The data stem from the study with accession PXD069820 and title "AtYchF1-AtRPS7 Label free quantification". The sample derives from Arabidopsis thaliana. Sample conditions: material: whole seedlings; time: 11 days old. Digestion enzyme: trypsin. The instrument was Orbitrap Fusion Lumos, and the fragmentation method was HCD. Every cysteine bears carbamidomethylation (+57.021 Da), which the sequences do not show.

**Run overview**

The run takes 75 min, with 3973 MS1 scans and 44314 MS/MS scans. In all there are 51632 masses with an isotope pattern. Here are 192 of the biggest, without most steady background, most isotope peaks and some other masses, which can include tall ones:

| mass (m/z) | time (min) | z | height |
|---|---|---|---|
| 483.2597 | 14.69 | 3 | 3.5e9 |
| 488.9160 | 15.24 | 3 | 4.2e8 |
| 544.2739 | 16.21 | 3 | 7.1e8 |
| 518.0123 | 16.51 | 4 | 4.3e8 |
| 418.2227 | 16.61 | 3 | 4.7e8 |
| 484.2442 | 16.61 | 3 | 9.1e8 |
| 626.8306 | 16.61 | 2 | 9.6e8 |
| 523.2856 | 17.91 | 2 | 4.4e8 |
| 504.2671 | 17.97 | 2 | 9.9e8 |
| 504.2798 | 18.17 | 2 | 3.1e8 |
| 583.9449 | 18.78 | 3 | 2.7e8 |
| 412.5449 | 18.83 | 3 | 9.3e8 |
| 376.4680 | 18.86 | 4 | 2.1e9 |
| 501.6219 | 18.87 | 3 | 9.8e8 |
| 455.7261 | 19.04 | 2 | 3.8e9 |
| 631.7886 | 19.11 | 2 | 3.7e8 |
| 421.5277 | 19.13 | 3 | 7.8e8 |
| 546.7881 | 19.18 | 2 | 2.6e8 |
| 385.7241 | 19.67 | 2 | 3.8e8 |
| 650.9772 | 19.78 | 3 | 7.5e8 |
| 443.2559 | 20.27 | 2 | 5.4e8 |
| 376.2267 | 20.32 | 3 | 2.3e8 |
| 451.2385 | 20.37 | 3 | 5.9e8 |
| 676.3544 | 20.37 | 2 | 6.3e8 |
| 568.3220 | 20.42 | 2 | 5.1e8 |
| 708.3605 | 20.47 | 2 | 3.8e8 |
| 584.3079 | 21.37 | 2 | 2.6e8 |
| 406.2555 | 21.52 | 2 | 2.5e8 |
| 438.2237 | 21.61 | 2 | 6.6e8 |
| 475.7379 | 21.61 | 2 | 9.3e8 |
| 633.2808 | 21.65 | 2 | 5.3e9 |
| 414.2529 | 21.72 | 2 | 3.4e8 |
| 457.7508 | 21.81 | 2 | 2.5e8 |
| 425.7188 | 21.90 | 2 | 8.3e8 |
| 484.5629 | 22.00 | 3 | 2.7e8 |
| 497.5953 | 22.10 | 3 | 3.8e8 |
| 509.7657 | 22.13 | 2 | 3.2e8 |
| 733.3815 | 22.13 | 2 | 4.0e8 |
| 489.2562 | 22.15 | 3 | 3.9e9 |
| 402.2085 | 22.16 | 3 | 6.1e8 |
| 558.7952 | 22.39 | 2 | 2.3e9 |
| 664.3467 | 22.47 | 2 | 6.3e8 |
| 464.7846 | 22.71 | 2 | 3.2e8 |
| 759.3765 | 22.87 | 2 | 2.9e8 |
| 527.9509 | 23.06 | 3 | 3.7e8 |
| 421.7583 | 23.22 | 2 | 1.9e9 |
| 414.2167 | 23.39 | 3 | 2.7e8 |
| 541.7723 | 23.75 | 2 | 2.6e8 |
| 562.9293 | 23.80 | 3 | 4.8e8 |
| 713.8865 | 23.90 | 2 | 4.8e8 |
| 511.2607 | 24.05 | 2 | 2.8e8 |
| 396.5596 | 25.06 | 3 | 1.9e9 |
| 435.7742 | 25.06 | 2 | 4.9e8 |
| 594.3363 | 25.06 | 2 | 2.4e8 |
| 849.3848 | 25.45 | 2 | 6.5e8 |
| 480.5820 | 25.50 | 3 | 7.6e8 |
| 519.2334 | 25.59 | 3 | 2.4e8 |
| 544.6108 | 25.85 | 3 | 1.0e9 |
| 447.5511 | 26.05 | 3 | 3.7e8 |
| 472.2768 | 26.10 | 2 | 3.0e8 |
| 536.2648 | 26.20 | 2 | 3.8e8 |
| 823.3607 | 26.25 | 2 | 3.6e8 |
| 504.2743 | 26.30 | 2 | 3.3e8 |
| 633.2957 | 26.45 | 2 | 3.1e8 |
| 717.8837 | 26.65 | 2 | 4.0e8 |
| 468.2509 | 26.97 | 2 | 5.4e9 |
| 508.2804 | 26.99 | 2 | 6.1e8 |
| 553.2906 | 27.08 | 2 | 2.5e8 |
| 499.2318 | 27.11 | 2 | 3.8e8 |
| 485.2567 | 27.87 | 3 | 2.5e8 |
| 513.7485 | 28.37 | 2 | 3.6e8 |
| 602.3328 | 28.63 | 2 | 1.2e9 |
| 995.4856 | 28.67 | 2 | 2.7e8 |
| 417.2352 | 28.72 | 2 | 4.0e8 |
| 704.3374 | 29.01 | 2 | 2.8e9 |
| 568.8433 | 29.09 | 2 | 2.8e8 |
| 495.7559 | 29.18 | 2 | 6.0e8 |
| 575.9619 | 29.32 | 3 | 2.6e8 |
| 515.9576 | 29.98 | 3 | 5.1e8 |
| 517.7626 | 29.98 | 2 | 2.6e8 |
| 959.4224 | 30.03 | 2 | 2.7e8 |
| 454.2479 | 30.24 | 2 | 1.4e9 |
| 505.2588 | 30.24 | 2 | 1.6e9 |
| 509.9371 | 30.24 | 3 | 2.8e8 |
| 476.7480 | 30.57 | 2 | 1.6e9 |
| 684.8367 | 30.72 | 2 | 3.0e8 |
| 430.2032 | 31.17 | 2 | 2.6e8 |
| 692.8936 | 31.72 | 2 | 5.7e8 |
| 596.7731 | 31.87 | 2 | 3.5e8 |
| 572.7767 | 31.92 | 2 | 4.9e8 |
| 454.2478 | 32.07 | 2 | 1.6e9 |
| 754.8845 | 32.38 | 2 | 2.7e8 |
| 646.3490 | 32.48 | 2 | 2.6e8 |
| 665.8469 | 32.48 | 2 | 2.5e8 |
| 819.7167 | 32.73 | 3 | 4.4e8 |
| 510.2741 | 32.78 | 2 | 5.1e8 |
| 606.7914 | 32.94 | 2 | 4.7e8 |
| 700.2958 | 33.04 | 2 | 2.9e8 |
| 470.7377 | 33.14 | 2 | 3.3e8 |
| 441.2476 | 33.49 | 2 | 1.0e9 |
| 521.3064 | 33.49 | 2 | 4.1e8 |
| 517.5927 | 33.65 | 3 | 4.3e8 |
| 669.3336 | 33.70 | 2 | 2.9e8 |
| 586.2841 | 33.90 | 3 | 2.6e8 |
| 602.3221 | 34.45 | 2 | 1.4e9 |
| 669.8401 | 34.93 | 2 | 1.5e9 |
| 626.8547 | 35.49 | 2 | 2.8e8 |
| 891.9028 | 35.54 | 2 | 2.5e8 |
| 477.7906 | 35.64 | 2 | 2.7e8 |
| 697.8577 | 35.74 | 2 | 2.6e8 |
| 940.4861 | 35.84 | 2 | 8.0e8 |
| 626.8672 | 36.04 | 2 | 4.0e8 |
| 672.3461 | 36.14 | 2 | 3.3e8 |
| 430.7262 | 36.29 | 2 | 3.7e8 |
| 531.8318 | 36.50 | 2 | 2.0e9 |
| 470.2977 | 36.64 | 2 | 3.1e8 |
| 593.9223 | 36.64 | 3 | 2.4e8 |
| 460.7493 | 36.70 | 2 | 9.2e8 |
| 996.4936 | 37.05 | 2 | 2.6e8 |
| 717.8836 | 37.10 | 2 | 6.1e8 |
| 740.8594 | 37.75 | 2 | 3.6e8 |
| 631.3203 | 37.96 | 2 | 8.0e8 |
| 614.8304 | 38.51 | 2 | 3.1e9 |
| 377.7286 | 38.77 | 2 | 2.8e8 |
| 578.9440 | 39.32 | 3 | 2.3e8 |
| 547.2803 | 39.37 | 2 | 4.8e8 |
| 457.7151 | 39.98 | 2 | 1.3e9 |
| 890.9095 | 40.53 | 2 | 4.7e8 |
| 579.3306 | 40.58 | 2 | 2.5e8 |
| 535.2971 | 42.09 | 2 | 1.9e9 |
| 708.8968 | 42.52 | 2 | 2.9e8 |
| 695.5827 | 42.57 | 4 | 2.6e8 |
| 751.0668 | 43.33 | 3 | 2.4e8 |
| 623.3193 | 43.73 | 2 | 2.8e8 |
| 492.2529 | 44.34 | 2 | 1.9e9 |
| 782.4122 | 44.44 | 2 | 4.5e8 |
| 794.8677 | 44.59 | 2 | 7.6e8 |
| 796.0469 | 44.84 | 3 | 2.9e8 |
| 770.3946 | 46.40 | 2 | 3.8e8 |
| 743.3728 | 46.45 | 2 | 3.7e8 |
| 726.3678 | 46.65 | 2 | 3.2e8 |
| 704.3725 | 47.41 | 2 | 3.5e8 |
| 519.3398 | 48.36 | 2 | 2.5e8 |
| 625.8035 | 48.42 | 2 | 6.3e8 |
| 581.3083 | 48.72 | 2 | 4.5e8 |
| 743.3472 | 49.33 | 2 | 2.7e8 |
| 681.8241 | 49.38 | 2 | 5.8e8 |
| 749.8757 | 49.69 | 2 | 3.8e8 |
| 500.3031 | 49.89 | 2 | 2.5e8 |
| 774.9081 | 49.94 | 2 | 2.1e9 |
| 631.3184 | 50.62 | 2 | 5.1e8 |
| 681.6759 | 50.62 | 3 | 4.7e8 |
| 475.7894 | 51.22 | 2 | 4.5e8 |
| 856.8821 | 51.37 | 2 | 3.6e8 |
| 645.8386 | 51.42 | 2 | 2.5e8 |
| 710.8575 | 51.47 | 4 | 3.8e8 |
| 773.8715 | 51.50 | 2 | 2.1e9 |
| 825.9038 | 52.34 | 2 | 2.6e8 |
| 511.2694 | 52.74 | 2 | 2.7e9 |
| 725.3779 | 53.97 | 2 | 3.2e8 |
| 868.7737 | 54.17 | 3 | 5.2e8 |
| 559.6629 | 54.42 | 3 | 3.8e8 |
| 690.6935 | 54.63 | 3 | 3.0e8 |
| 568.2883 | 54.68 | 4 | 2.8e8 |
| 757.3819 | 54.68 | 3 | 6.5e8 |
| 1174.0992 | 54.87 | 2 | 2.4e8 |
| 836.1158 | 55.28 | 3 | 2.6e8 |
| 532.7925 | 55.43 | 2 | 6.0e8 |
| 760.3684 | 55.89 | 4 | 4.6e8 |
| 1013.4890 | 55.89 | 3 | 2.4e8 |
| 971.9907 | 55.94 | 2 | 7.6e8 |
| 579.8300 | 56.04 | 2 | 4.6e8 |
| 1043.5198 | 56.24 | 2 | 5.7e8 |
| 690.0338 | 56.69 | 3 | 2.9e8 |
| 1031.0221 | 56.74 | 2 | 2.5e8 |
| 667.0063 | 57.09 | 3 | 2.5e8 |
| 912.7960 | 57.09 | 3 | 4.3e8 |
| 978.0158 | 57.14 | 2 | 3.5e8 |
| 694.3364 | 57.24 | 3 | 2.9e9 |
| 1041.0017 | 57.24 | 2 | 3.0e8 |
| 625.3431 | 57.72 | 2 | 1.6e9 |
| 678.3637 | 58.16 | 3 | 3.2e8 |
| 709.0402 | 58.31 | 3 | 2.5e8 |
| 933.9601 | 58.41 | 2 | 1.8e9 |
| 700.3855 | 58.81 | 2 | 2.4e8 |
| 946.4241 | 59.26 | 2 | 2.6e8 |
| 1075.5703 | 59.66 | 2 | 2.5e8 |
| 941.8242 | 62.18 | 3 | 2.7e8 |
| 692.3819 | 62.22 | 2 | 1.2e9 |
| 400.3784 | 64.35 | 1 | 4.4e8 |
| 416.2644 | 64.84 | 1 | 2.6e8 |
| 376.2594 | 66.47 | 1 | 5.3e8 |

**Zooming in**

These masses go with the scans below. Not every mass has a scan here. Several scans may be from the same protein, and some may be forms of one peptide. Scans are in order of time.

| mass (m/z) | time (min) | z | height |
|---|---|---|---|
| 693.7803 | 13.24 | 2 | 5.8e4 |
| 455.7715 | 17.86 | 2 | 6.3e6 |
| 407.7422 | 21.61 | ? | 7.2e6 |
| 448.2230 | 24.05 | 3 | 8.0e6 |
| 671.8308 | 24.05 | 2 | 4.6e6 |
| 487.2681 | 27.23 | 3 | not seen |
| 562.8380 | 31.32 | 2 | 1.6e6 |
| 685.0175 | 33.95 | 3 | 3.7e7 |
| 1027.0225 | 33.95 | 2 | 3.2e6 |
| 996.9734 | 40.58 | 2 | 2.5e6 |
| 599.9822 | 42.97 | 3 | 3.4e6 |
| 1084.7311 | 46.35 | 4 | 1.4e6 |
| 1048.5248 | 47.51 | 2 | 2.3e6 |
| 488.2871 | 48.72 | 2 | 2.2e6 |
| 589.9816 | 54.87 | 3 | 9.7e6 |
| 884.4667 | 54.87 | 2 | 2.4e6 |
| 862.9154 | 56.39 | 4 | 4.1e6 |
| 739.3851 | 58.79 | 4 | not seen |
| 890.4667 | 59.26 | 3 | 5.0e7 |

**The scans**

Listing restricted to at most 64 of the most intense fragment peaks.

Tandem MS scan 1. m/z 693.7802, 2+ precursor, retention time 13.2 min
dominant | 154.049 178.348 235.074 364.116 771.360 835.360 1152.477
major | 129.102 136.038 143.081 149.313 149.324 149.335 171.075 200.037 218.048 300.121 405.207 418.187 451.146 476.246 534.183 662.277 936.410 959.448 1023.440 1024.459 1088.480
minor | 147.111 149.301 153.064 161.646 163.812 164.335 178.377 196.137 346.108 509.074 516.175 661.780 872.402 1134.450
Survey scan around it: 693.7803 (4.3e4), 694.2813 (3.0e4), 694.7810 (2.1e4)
Likeliest peptide: SM[+15.9949]ESTPM[+15.9949]DASGNK
Confidence: 0.99
Competing matches: none found
Peaks accounted for: y1 +K 147.111 | y4 +SGN 405.207 | y5 +A 476.246 | y8 +PM[+15.9949]D 835.360 | y8²⁺ 418.187 | y9 +T 936.410 | y10 +S 1023.440 | y11 +E 1152.477 | b2 +SM[+15.9949] 235.074 | b3 +E 364.116 | b4 +S 451.146 | y1-H2O 129.102 | y8-CH4SO 771.360 | y11-CH4SO 1088.480 | b2-CH4SO 171.075 | b3-CH4SO 300.121 | b3-H2O 346.108 | b5-H2O 534.183 | precursor-CH4SO²⁺ 661.780 | precursor-CH4SO²⁺+i 662.277

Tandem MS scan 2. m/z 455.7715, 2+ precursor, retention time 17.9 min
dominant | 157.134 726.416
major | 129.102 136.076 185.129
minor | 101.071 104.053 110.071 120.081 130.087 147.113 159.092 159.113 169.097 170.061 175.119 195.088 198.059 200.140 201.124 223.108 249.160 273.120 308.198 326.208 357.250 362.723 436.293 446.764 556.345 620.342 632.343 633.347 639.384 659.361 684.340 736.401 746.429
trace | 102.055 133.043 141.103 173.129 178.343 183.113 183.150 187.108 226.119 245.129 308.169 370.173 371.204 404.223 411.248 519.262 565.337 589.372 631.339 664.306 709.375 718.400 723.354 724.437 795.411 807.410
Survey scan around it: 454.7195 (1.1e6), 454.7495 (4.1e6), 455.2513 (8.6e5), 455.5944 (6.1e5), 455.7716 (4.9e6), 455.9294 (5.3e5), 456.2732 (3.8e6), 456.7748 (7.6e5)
Likeliest peptide: ALSGQPPLK
Confidence: 0.99
Competing matches: none found
Peaks accounted for: y1 +K 147.113 | y3 +PL 357.250 | y6 +GQP 639.384 | y7 +S 726.416 | b2 +AL 185.129 | y1-H2O 129.102 | y1-NH3 130.087 | y4-H2O 436.293 | y5-NH3 565.337 | y8-H2O²⁺ 411.248 | a2 157.134 | precursor-H2O²⁺ 446.764 | internal LS-CO 173.129 | internal LS-H2O 183.113 | internal LS 201.124 | internal QP 226.119 | internal SGQ 273.120 | internal PPL 308.198 | internal SGQP 370.173 | imm Q 101.071

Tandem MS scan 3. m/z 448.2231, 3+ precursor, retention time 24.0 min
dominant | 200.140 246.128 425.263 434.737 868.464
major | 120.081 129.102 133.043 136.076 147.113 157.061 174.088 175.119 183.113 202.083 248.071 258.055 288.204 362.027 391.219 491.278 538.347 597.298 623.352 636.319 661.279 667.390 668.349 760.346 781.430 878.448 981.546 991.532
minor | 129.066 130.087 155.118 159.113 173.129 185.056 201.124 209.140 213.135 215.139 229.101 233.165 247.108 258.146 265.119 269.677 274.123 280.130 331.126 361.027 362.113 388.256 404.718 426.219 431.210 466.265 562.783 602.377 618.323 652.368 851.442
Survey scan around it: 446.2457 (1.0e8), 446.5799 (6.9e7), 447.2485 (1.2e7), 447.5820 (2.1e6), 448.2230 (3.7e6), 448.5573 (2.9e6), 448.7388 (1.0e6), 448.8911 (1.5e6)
Likeliest peptide: NSCLSNELHLR
Confidence: 0.99
Competing matches: none found
Peaks accounted for: y1 +R 175.119 | y2 +L 288.204 | y3 +H 425.263 | y3²⁺ 213.135 | y4 +L 538.347 | y4²⁺ 269.677 | y5 +E 667.390 | y6 +N 781.430 | y6²⁺ 391.219 | y7 +S 868.464 | y7²⁺ 434.737 | y8 +L 981.546 | y8²⁺ 491.278 | b2 +NS 202.083 | b3 +C 362.113 | y7-NH3 851.442 | y7-NH3²⁺ 426.219 | y9-NH3²⁺ 562.783 | b2-NH3 185.056 | a2 174.088 | internal LS-CO 173.129 | internal LS-H2O 183.113 | internal LS 201.124 | internal CL-CO 246.128 | internal SC 248.071 | internal CL 274.123 | internal SNE 331.126 | imm C(cam) 133.043

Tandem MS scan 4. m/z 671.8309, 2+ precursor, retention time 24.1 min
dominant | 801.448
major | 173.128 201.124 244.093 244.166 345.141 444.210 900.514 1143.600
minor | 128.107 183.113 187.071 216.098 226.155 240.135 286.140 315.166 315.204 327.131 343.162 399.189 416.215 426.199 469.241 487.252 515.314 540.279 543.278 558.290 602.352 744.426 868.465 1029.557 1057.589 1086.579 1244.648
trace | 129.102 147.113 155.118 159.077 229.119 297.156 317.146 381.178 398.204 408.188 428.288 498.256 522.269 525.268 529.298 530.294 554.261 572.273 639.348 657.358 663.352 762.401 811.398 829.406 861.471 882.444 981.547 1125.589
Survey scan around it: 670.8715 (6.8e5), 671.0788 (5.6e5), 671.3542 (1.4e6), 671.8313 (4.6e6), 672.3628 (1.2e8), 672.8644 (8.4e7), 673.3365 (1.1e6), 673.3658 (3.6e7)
Likeliest peptide: NSCLSNELHLR
Confidence: 0.45
Competing matches: ISGGTASFPYTNK, probability 0.30; other, probability 0.25
Peaks accounted for under the best match: y7 868.465 | y8 +L 981.547

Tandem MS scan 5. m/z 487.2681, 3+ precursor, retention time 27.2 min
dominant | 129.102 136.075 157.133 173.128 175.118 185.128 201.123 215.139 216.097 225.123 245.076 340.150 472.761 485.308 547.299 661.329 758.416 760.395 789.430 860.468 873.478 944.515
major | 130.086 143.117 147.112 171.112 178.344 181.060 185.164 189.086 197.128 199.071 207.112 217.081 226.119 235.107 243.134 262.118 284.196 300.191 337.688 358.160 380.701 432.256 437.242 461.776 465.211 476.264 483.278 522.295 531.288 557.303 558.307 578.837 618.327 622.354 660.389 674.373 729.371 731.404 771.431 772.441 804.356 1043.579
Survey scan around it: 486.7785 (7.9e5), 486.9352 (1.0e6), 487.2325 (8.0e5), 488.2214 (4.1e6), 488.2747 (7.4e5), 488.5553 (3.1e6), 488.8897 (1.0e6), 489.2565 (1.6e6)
Likeliest peptide: SQSLVALVNDKER isolated at M+1
Confidence: 0.90
Competing matches: none found
Peaks accounted for: y1 +R 175.118 | y3 +KE 432.256 | y5 +ND 661.329 | y6 +V 760.395 | y6²⁺ 380.701 | y7 +L 873.478 | y7²⁺ 437.242 | y8 +A 944.515 | y8²⁺ 472.761 | y9 +V 1043.579 | y9²⁺ 522.295 | y10²⁺ +L 578.837 | y11²⁺ +S 622.354 | b2 +SQ 216.097 | b2-NH3 199.071 | internal LVA 284.196 | internal SLV 300.191

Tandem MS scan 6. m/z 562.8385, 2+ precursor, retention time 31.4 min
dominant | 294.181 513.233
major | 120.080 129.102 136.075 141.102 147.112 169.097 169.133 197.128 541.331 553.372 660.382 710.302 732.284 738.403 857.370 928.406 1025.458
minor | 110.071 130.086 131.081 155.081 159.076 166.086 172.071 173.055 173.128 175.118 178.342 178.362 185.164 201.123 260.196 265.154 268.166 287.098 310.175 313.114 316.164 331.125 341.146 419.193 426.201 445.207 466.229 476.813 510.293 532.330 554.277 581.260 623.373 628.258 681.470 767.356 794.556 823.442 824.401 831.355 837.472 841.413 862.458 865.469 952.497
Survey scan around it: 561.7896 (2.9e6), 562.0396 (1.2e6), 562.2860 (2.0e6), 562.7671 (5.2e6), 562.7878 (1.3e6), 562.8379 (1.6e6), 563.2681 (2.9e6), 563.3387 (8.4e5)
Likeliest peptide: [+43.0058]-EGTLKPPVIK
Confidence: 0.85
Competing matches: other, probability 0.15
Peaks accounted for: y1 +K 147.112 | y2 +I 260.196 | y5 +PPV 553.372 | y6 +K 681.470 | y7 +L 794.556 | y9²⁺ +GT 476.813 | b1 +[+43.0058]-E 173.055 | b3 +GT 331.125 | b8 865.469 | y1-H2O 129.102 | y1-NH3 130.086 | b3-H2O 313.114 | b4-H2O 426.201

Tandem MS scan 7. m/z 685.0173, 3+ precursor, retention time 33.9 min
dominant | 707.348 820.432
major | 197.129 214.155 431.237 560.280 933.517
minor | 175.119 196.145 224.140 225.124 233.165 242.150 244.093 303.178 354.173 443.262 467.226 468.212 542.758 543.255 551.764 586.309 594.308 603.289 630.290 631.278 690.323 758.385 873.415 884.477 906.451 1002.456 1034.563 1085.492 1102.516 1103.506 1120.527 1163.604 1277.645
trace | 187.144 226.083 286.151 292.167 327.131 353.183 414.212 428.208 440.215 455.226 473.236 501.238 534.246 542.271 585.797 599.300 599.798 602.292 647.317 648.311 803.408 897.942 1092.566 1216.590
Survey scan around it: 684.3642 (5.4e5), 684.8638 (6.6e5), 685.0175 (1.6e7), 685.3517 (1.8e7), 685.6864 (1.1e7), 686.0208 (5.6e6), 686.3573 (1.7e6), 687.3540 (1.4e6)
Likeliest peptide: QLENYKNETILFEQQR
Confidence: 0.99
Competing matches: none found
Peaks accounted for: y1 +R 175.119 | y2 +Q 303.178 | y3 +Q 431.237 | y4 +E 560.280 | y5 +F 707.348 | y6 +L 820.432 | y7 +I 933.517 | y8 +T 1034.563 | y9 +E 1163.604 | y10 +N 1277.645 | y14²⁺ 906.451 | b2 +QL 242.150 | b9 1120.527 | y2-NH3 286.151 | y3-NH3 414.212 | y4-H2O 542.271 | y4-NH3 543.255 | y5-NH3 690.323 | y6-NH3 803.408 | y14-NH3²⁺ 897.942 | b2-H2O 224.140 | b2-NH3 225.124 | b3-H2O 353.183 | b4-H2O 467.226 | b4-NH3 468.212 | b5-H2O 630.290 | b5-NH3 631.278 | b6-H2O 758.385 | b7-NH3 873.415 | b8-NH3 1002.456 | b8-H2O²⁺ 501.238 | b9-H2O 1102.516 | b9-NH3 1103.506 | b9-H2O²⁺ 551.764 | b10-NH3 1216.590 | a2 214.155 | internal EN-H2O 226.083 | internal EN 244.093 | internal YK 292.167 | internal KNET 473.236

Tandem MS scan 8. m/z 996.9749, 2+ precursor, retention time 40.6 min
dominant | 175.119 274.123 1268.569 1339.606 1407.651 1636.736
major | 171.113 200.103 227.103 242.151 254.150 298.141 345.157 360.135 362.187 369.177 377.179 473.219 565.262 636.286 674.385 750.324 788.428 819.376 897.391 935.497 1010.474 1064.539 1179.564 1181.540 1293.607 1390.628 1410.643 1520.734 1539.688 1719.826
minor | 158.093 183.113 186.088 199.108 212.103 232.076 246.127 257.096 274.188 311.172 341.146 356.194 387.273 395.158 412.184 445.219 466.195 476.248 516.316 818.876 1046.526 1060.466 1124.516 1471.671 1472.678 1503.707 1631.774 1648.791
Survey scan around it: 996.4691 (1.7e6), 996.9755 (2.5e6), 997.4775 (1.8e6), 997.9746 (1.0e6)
Likeliest peptide: ICAQINNDEFNGTEIVR
Confidence: 0.99
Competing matches: none found
Peaks accounted for: y1 +R 175.119 | y2 +V 274.188 | y3 +I 387.273 | y4 +E 516.316 | y6 +GT 674.385 | y7 +N 788.428 | y8 +F 935.497 | y9 +E 1064.539 | y10 +D 1179.564 | y11 +N 1293.607 | y12 +N 1407.651 | y13 +I 1520.734 | y14 +Q 1648.791 | y15 +A 1719.826 | b2 +IC 274.123 | b3 +A 345.157 | b4 +Q 473.219 | y1-NH3 158.093 | y9-H2O 1046.526 | y12-NH3 1390.628 | y13-NH3 1503.707 | y14-NH3 1631.774 | a2 246.127 | internal AQ 200.103 | internal CA 232.076 | internal QI 242.151 | internal QIN 356.194 | internal CAQ 360.135

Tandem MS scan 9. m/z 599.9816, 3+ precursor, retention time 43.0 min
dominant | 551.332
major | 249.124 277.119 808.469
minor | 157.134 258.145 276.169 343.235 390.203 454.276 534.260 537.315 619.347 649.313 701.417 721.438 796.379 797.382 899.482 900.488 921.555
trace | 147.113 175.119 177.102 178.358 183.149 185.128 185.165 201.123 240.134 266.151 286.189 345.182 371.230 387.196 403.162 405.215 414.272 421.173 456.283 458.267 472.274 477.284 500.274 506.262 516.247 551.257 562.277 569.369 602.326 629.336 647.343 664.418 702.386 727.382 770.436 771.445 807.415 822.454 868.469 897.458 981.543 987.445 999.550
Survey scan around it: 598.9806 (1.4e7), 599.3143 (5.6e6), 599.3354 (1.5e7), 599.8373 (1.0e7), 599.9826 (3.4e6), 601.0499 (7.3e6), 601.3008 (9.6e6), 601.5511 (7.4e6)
Likeliest peptide: AIGTLNSCLSNELHLR
Confidence: 0.45
Competing matches: other, probability 0.55
Peaks accounted for: y1 +R 175.119 | y7 868.469 | y8 +L 981.543 | y14²⁺ 807.415 | b2 +AI 185.128 | b5 +GTL 456.283 | y9-H2O²⁺ 562.277 | a2 157.134

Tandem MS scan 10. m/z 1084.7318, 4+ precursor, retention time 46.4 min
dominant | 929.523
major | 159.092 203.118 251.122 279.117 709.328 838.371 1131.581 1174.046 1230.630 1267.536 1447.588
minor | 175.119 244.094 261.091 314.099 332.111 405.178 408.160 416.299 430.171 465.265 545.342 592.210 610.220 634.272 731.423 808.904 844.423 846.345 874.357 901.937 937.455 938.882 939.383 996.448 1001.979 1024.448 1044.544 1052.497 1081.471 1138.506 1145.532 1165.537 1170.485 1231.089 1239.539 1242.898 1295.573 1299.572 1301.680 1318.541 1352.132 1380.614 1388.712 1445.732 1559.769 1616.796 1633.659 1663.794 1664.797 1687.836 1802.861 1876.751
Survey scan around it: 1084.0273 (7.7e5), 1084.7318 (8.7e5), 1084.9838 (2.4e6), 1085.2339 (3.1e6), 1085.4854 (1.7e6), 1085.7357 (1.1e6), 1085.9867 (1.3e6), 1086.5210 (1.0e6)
Likeliest peptide: FMESDPPRNEDEWGGEIGGETEADAGNGSAVSDPTWELKR
Confidence: 0.99
Competing matches: none found
Peaks accounted for: y1 +R 175.119 | y3 +LK 416.299 | y4 +E 545.342 | y5 +W 731.423 | y7 +PT 929.523 | y7²⁺ 465.265 | y8 +D 1044.544 | y9 +S 1131.581 | y11 +AV 1301.680 | y12 +S 1388.712 | y13 +G 1445.732 | y14 +N 1559.769 | y15 +G 1616.796 | y15²⁺ 808.904 | y16 +A 1687.836 | y16²⁺ 844.423 | y17 +D 1802.861 | y17²⁺ 901.937 | y18²⁺ +A 937.455 | y19²⁺ +E 1001.979 | y20²⁺ +T 1052.497 | y22²⁺ +GE 1145.532 | y23²⁺ +G 1174.046 | y27²⁺ 1352.132 | y35³⁺ 1242.898 | b2 +FM 279.117 | b3 +E 408.160 | b5 +SD 610.220 | b11 1318.541 | b12 +E 1447.588 | b13 +W 1633.659 | b15²⁺ +GG 874.357 | b16 +E 1876.751 | b16²⁺ 938.882 | b23²⁺ 1267.536 | y23-NH3²⁺ 1165.537 | b5-H2O 592.210 | a2 251.122 | internal NE 244.094 | internal ME 261.091 | internal ESD-H2O 314.099 | internal ESD 332.111 | internal EWGG 430.171 | internal PPRNED 709.328 | imm W 159.092 | b16²⁺+i 939.383

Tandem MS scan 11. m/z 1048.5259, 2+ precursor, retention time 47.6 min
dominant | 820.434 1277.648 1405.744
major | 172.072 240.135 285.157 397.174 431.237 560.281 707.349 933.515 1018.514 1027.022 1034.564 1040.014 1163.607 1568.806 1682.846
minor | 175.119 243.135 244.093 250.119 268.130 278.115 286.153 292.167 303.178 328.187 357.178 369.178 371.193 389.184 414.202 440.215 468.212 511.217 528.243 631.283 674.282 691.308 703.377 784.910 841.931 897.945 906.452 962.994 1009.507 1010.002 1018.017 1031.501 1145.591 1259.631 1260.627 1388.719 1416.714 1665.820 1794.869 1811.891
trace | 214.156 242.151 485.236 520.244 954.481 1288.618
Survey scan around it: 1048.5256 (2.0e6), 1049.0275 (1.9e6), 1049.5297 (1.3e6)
Relative to scan 7, this peptide measures about 43.01 Da heavier. The peaks in common include that scan's y4, y5, y6, y7, y8, y9, y10 and y14²⁺. Shifted by that mass: that scan's b2 to 285.157.
Likeliest peptide: [+43.0058]-QLENYKNETILFEQQR
Confidence: 0.60
Competing matches: other, probability 0.40
Peaks accounted for: y1 +R 175.119 | y2 +Q 303.178 | y3 +Q 431.237 | y4 +E 560.281 | y5 +F 707.349 | y6 +L 820.434 | y7 +I 933.515 | y8 +T 1034.564 | y9 +E 1163.607 | y10 +N 1277.648 | y11 +K 1405.744 | y11²⁺ 703.377 | y12 +Y 1568.806 | y12²⁺ 784.910 | y13 +N 1682.846 | y13²⁺ 841.931 | y14 +E 1811.891 | y14²⁺ 906.452 | y15²⁺ +L 962.994 | b1 +[+43.0058]-Q 172.072 | b2 +L 285.157 | b3 +E 414.202 | b4 +N 528.243 | b5 +Y 691.308 | b13 1665.820 | y2-NH3 286.153 | y9-H2O 1145.591 | y10-H2O 1259.631 | y10-NH3 1260.627 | y11-NH3 1388.719 | y14-NH3 1794.869 | y14-NH3²⁺ 897.945 | y15-NH3²⁺ 954.481 | b2-NH3 268.130 | b3-NH3 397.174 | b4-NH3 511.217 | b5-NH3 674.282 | precursor-NH3²⁺ 1040.014 | internal LE 243.135 | internal EN 244.093 | internal NY-CO 250.119 | internal NY 278.115 | internal YK 292.167 | internal LEN 357.178 | internal LENY 520.244

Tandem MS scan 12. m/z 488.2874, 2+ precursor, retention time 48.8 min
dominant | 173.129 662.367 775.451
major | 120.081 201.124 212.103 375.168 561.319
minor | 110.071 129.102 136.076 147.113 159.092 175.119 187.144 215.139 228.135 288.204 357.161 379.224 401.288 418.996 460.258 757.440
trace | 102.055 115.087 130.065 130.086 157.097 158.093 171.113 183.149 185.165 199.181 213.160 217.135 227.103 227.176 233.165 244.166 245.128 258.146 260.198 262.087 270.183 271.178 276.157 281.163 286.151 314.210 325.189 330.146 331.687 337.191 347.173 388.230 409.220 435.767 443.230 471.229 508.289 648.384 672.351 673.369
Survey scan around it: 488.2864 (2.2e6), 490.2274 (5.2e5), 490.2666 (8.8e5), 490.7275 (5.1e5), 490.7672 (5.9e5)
Likeliest peptide: SLLTCILR
Confidence: 0.99
Competing matches: none found
Peaks accounted for: y1 +R 175.119 | y2 +L 288.204 | y3 +I 401.288 | y4 +C 561.319 | y4²⁺ 281.163 | y5 +T 662.367 | y5²⁺ 331.687 | y6 +L 775.451 | y6²⁺ 388.230 | b2 +SL 201.124 | b3 +L 314.210 | y1-NH3 158.093 | y2-NH3 271.178 | y6-H2O 757.440 | y6-H2O²⁺ 379.224 | y7-H2O²⁺ 435.767 | a2 173.129 | internal LT-CO 187.144 | internal LL-CO 199.181 | internal LT 215.139 | internal LL 227.176 | internal TC 262.087 | internal LTC-H2O 357.161 | internal LTC 375.168

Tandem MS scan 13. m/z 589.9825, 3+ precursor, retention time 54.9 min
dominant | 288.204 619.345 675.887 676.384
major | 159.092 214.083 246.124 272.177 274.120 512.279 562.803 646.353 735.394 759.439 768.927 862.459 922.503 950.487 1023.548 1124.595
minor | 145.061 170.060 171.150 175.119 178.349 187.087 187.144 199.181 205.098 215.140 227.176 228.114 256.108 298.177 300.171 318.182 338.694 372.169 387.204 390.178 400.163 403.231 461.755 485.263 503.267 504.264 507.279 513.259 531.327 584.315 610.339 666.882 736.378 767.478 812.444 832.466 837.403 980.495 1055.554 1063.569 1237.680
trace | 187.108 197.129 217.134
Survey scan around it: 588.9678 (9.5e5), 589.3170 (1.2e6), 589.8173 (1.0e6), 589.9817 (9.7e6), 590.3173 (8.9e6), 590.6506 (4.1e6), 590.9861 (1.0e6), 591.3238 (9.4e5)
Likeliest peptide: GSSWLLTTYLDKDLR
Confidence: 0.99
Competing matches: none found
Peaks accounted for: y1 +R 175.119 | y2 +L 288.204 | y3 +D 403.231 | y4 +K 531.327 | y5 +D 646.353 | y6 +L 759.439 | y7 +Y 922.503 | y7²⁺ 461.755 | y8 +T 1023.548 | y8²⁺ 512.279 | y9 +T 1124.595 | y9²⁺ 562.803 | y10 +L 1237.680 | y10²⁺ 619.345 | y11²⁺ +L 675.887 | y12²⁺ +W 768.927 | y13²⁺ +S 812.444 | b2 +GS 145.061 | y10-H2O²⁺ 610.339 | y11-H2O²⁺ 666.882 | b3-H2O 214.083 | b4-H2O 400.163 | internal LT-CO 187.144 | internal LT-H2O 197.129 | internal LL-CO 199.181 | internal LT 215.140 | internal LL 227.176 | internal SW-CO 246.124 | internal SW-H2O 256.108 | internal WL-CO 272.177 | internal SW 274.120 | internal WL 300.171 | internal SWL 387.204 | imm W 159.092
Looks chimeric with: GFIWPVAAYR (2+, m/z 590.32): b2 205.098 | b3 318.182 | b4 504.264 | y6 676.384 | y7 862.459

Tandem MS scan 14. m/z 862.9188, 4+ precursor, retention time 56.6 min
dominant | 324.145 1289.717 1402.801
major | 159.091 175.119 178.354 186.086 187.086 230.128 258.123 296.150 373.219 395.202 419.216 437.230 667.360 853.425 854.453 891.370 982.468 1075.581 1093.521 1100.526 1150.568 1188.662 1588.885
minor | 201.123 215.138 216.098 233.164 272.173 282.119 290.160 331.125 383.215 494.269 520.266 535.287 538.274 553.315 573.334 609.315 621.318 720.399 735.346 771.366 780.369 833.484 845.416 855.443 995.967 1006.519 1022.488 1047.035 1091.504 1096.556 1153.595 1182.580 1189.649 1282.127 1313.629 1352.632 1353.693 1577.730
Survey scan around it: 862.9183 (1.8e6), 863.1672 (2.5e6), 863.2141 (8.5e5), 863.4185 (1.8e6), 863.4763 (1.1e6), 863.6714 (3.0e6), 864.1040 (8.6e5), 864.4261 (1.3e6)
Likeliest peptide: AWGQSQDLTYLPVFHQTYMSLEGENGLHAR
Confidence: 0.90
Competing matches: none found
Peaks accounted for: y1 +R 175.119 | y3 +HA 383.215 | y5 +GL 553.315 | y6 +N 667.360 | y8 +GE 853.425 | y9 +E 982.468 | y11 +SL 1182.580 | y12 +M 1313.629 | y14 +TY 1577.730 | y19²⁺ 1093.521 | y22²⁺ +TYL 1282.127 | b2 +AW 258.123 | y14-H2O²⁺ 780.369 | a2 230.128 | internal SQD 331.125 | internal PVFHQ 609.315 | imm W 159.091

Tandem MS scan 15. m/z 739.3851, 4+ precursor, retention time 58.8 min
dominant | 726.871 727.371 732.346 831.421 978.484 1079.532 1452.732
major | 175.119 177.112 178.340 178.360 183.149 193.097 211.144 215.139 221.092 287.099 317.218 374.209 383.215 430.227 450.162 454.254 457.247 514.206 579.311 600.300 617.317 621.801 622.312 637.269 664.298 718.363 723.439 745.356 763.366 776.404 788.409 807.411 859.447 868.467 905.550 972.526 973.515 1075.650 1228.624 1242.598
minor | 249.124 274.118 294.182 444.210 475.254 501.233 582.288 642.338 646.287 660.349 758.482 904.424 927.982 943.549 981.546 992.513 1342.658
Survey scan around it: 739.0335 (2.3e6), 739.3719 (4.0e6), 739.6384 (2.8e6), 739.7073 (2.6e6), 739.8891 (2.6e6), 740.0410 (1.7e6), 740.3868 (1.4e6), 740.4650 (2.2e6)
Relative to scan 3, this peptide measures about 1611.86 Da heavier. The peaks in common include that scan's y1, y7 and y8.
Likeliest peptide: ERVFQQALQGAIGTLNSCLSNELHLR
Confidence: 0.90
Competing matches: none found
Peaks accounted for: y1 +R 175.119 | y7 868.467 | y8 +L 981.546 | y11 +NSC 1342.658 | y14²⁺ +GTL 807.411 | y17²⁺ +GAI 927.982 | b5 660.349 | b6 +Q 788.409 | b7 +A 859.447 | b7²⁺ 430.227 | b8 +L 972.526 | b10²⁺ +QG 579.311 | b5-H2O 642.338

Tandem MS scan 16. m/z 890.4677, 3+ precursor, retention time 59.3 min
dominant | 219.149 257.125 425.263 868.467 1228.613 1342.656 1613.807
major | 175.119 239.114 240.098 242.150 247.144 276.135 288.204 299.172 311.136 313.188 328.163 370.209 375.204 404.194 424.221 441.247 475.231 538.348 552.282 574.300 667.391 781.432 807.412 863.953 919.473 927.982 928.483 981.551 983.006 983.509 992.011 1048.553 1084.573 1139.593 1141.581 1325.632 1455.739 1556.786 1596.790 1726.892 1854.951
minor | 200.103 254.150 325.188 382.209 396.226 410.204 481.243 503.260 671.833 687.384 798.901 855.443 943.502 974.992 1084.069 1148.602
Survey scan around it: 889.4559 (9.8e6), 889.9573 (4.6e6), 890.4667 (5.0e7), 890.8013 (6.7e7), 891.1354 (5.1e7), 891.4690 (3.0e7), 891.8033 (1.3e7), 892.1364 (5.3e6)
Against scan 15, the neutral mass is about 285.13 Da lighter. Shared peaks include that scan's y1, y7, y8, y11, y14²⁺ and y17²⁺. Moved by the same mass: that scan's b8 to 687.384 (b6 here).
Likeliest peptide: VFQQALQGAIGTLNSCLSNELHLR
Confidence: 0.99
Competing matches: none found
Peaks accounted for: y1 +R 175.119 | y2 +L 288.204 | y3 +H 425.263 | y4 +L 538.348 | y5 +E 667.391 | y6 +N 781.432 | y7 +S 868.467 | y8 +L 981.551 | y9 +C 1141.581 | y10 +S 1228.613 | y11 +N 1342.656 | y11²⁺ 671.833 | y12 +L 1455.739 | y13 +T 1556.786 | y14 +G 1613.807 | y14²⁺ 807.412 | y15 +I 1726.892 | y15²⁺ 863.953 | y17 +GA 1854.951 | y17²⁺ 927.982 | y18²⁺ +Q 992.011 | y19²⁺ +L 1048.553 | y20²⁺ +A 1084.069 | b2 +VF 247.144 | b3 +Q 375.204 | b4 +Q 503.260 | b5 +A 574.300 | b6 +L 687.384 | b9 +QGA 943.502 | y11-NH3 1325.632 | y14-NH3 1596.790 | y14-NH3²⁺ 798.901 | y17-NH3²⁺ 919.473 | y18-H2O²⁺ 983.006 | y21-NH3²⁺ 1139.593 | b8-NH3 855.443 | a2 219.149 | internal QA 200.103 | internal LQ 242.150 | internal QQ 257.125 | internal FQ 276.135 | internal LQG 299.172 | internal QAL 313.188 | internal QQA 328.163 | internal ALQG 370.209 | internal FQQ 404.194 | internal QQAL 441.247 | internal FQQA 475.231 | y17²⁺+i 928.483 | y18-H2O²⁺+i 983.509 | y20²⁺+i 1084.573

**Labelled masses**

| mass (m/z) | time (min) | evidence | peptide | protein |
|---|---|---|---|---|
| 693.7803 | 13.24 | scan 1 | SM[+15.9949]ESTPM[+15.9949]DASGNK | PFK7 |
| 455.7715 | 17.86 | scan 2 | ALSGQPPLK | PAP3 |
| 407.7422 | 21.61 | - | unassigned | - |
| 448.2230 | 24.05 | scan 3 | NSCLSNELHLR | atpF |
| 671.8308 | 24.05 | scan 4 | NSCLSNELHLR (only a guess) | atpF, if the peptide is right |
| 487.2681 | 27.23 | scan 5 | SQSLVALVNDKER isolated at M+1 | - |
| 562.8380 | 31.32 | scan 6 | [+43.0058]-EGTLKPPVIK | PAP3 |
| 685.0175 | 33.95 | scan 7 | QLENYKNETILFEQQR | atpF |
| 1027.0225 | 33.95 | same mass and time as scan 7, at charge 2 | QLENYKNETILFEQQR | atpF |
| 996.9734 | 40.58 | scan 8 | ICAQINNDEFNGTEIVR | TOL2 |
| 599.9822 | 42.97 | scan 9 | AIGTLNSCLSNELHLR (only a guess) | atpF, if the peptide is right |
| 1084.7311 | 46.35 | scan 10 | FMESDPPRNEDEWGGEIGGETEADAGNGSAVSDPTWELKR | PAP3 |
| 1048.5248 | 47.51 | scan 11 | [+43.0058]-QLENYKNETILFEQQR (uncertain) | atpF, if the peptide is right |
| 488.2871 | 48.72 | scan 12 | SLLTCILR | DUF7725 domain-containing protein (Q9FJC2) |
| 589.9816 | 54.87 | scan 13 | GSSWLLTTYLDKDLR | PAP3 |
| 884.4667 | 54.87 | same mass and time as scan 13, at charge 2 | GSSWLLTTYLDKDLR | PAP3 |
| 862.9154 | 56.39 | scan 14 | AWGQSQDLTYLPVFHQTYMSLEGENGLHAR | TOL2 |
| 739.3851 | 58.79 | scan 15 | ERVFQQALQGAIGTLNSCLSNELHLR | atpF |
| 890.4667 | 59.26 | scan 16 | VFQQALQGAIGTLNSCLSNELHLR | atpF |

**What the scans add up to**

- Scans 2, 6, 10 and 13: 4 peptides of Probable plastid-lipid-associated protein 3, chloroplastic (PAP3, O82291). These scans cover residues 116-155, 278-287, 325-333 and 341-355 of its 376 residues.
- Scans 3, 7, 15 and 16: 4 peptides of ATP synthase subunit b, chloroplastic (atpF, P56759). These scans cover residues 120-135 and 142-167 of its 184 residues. Scans 4, 9 and 11 may belong here too.
- Scans 8 and 14: 2 peptides of TOM1-like protein 2 (TOL2, Q9LNC6). These scans cover residues 61-77 and 144-173 of its 383 residues.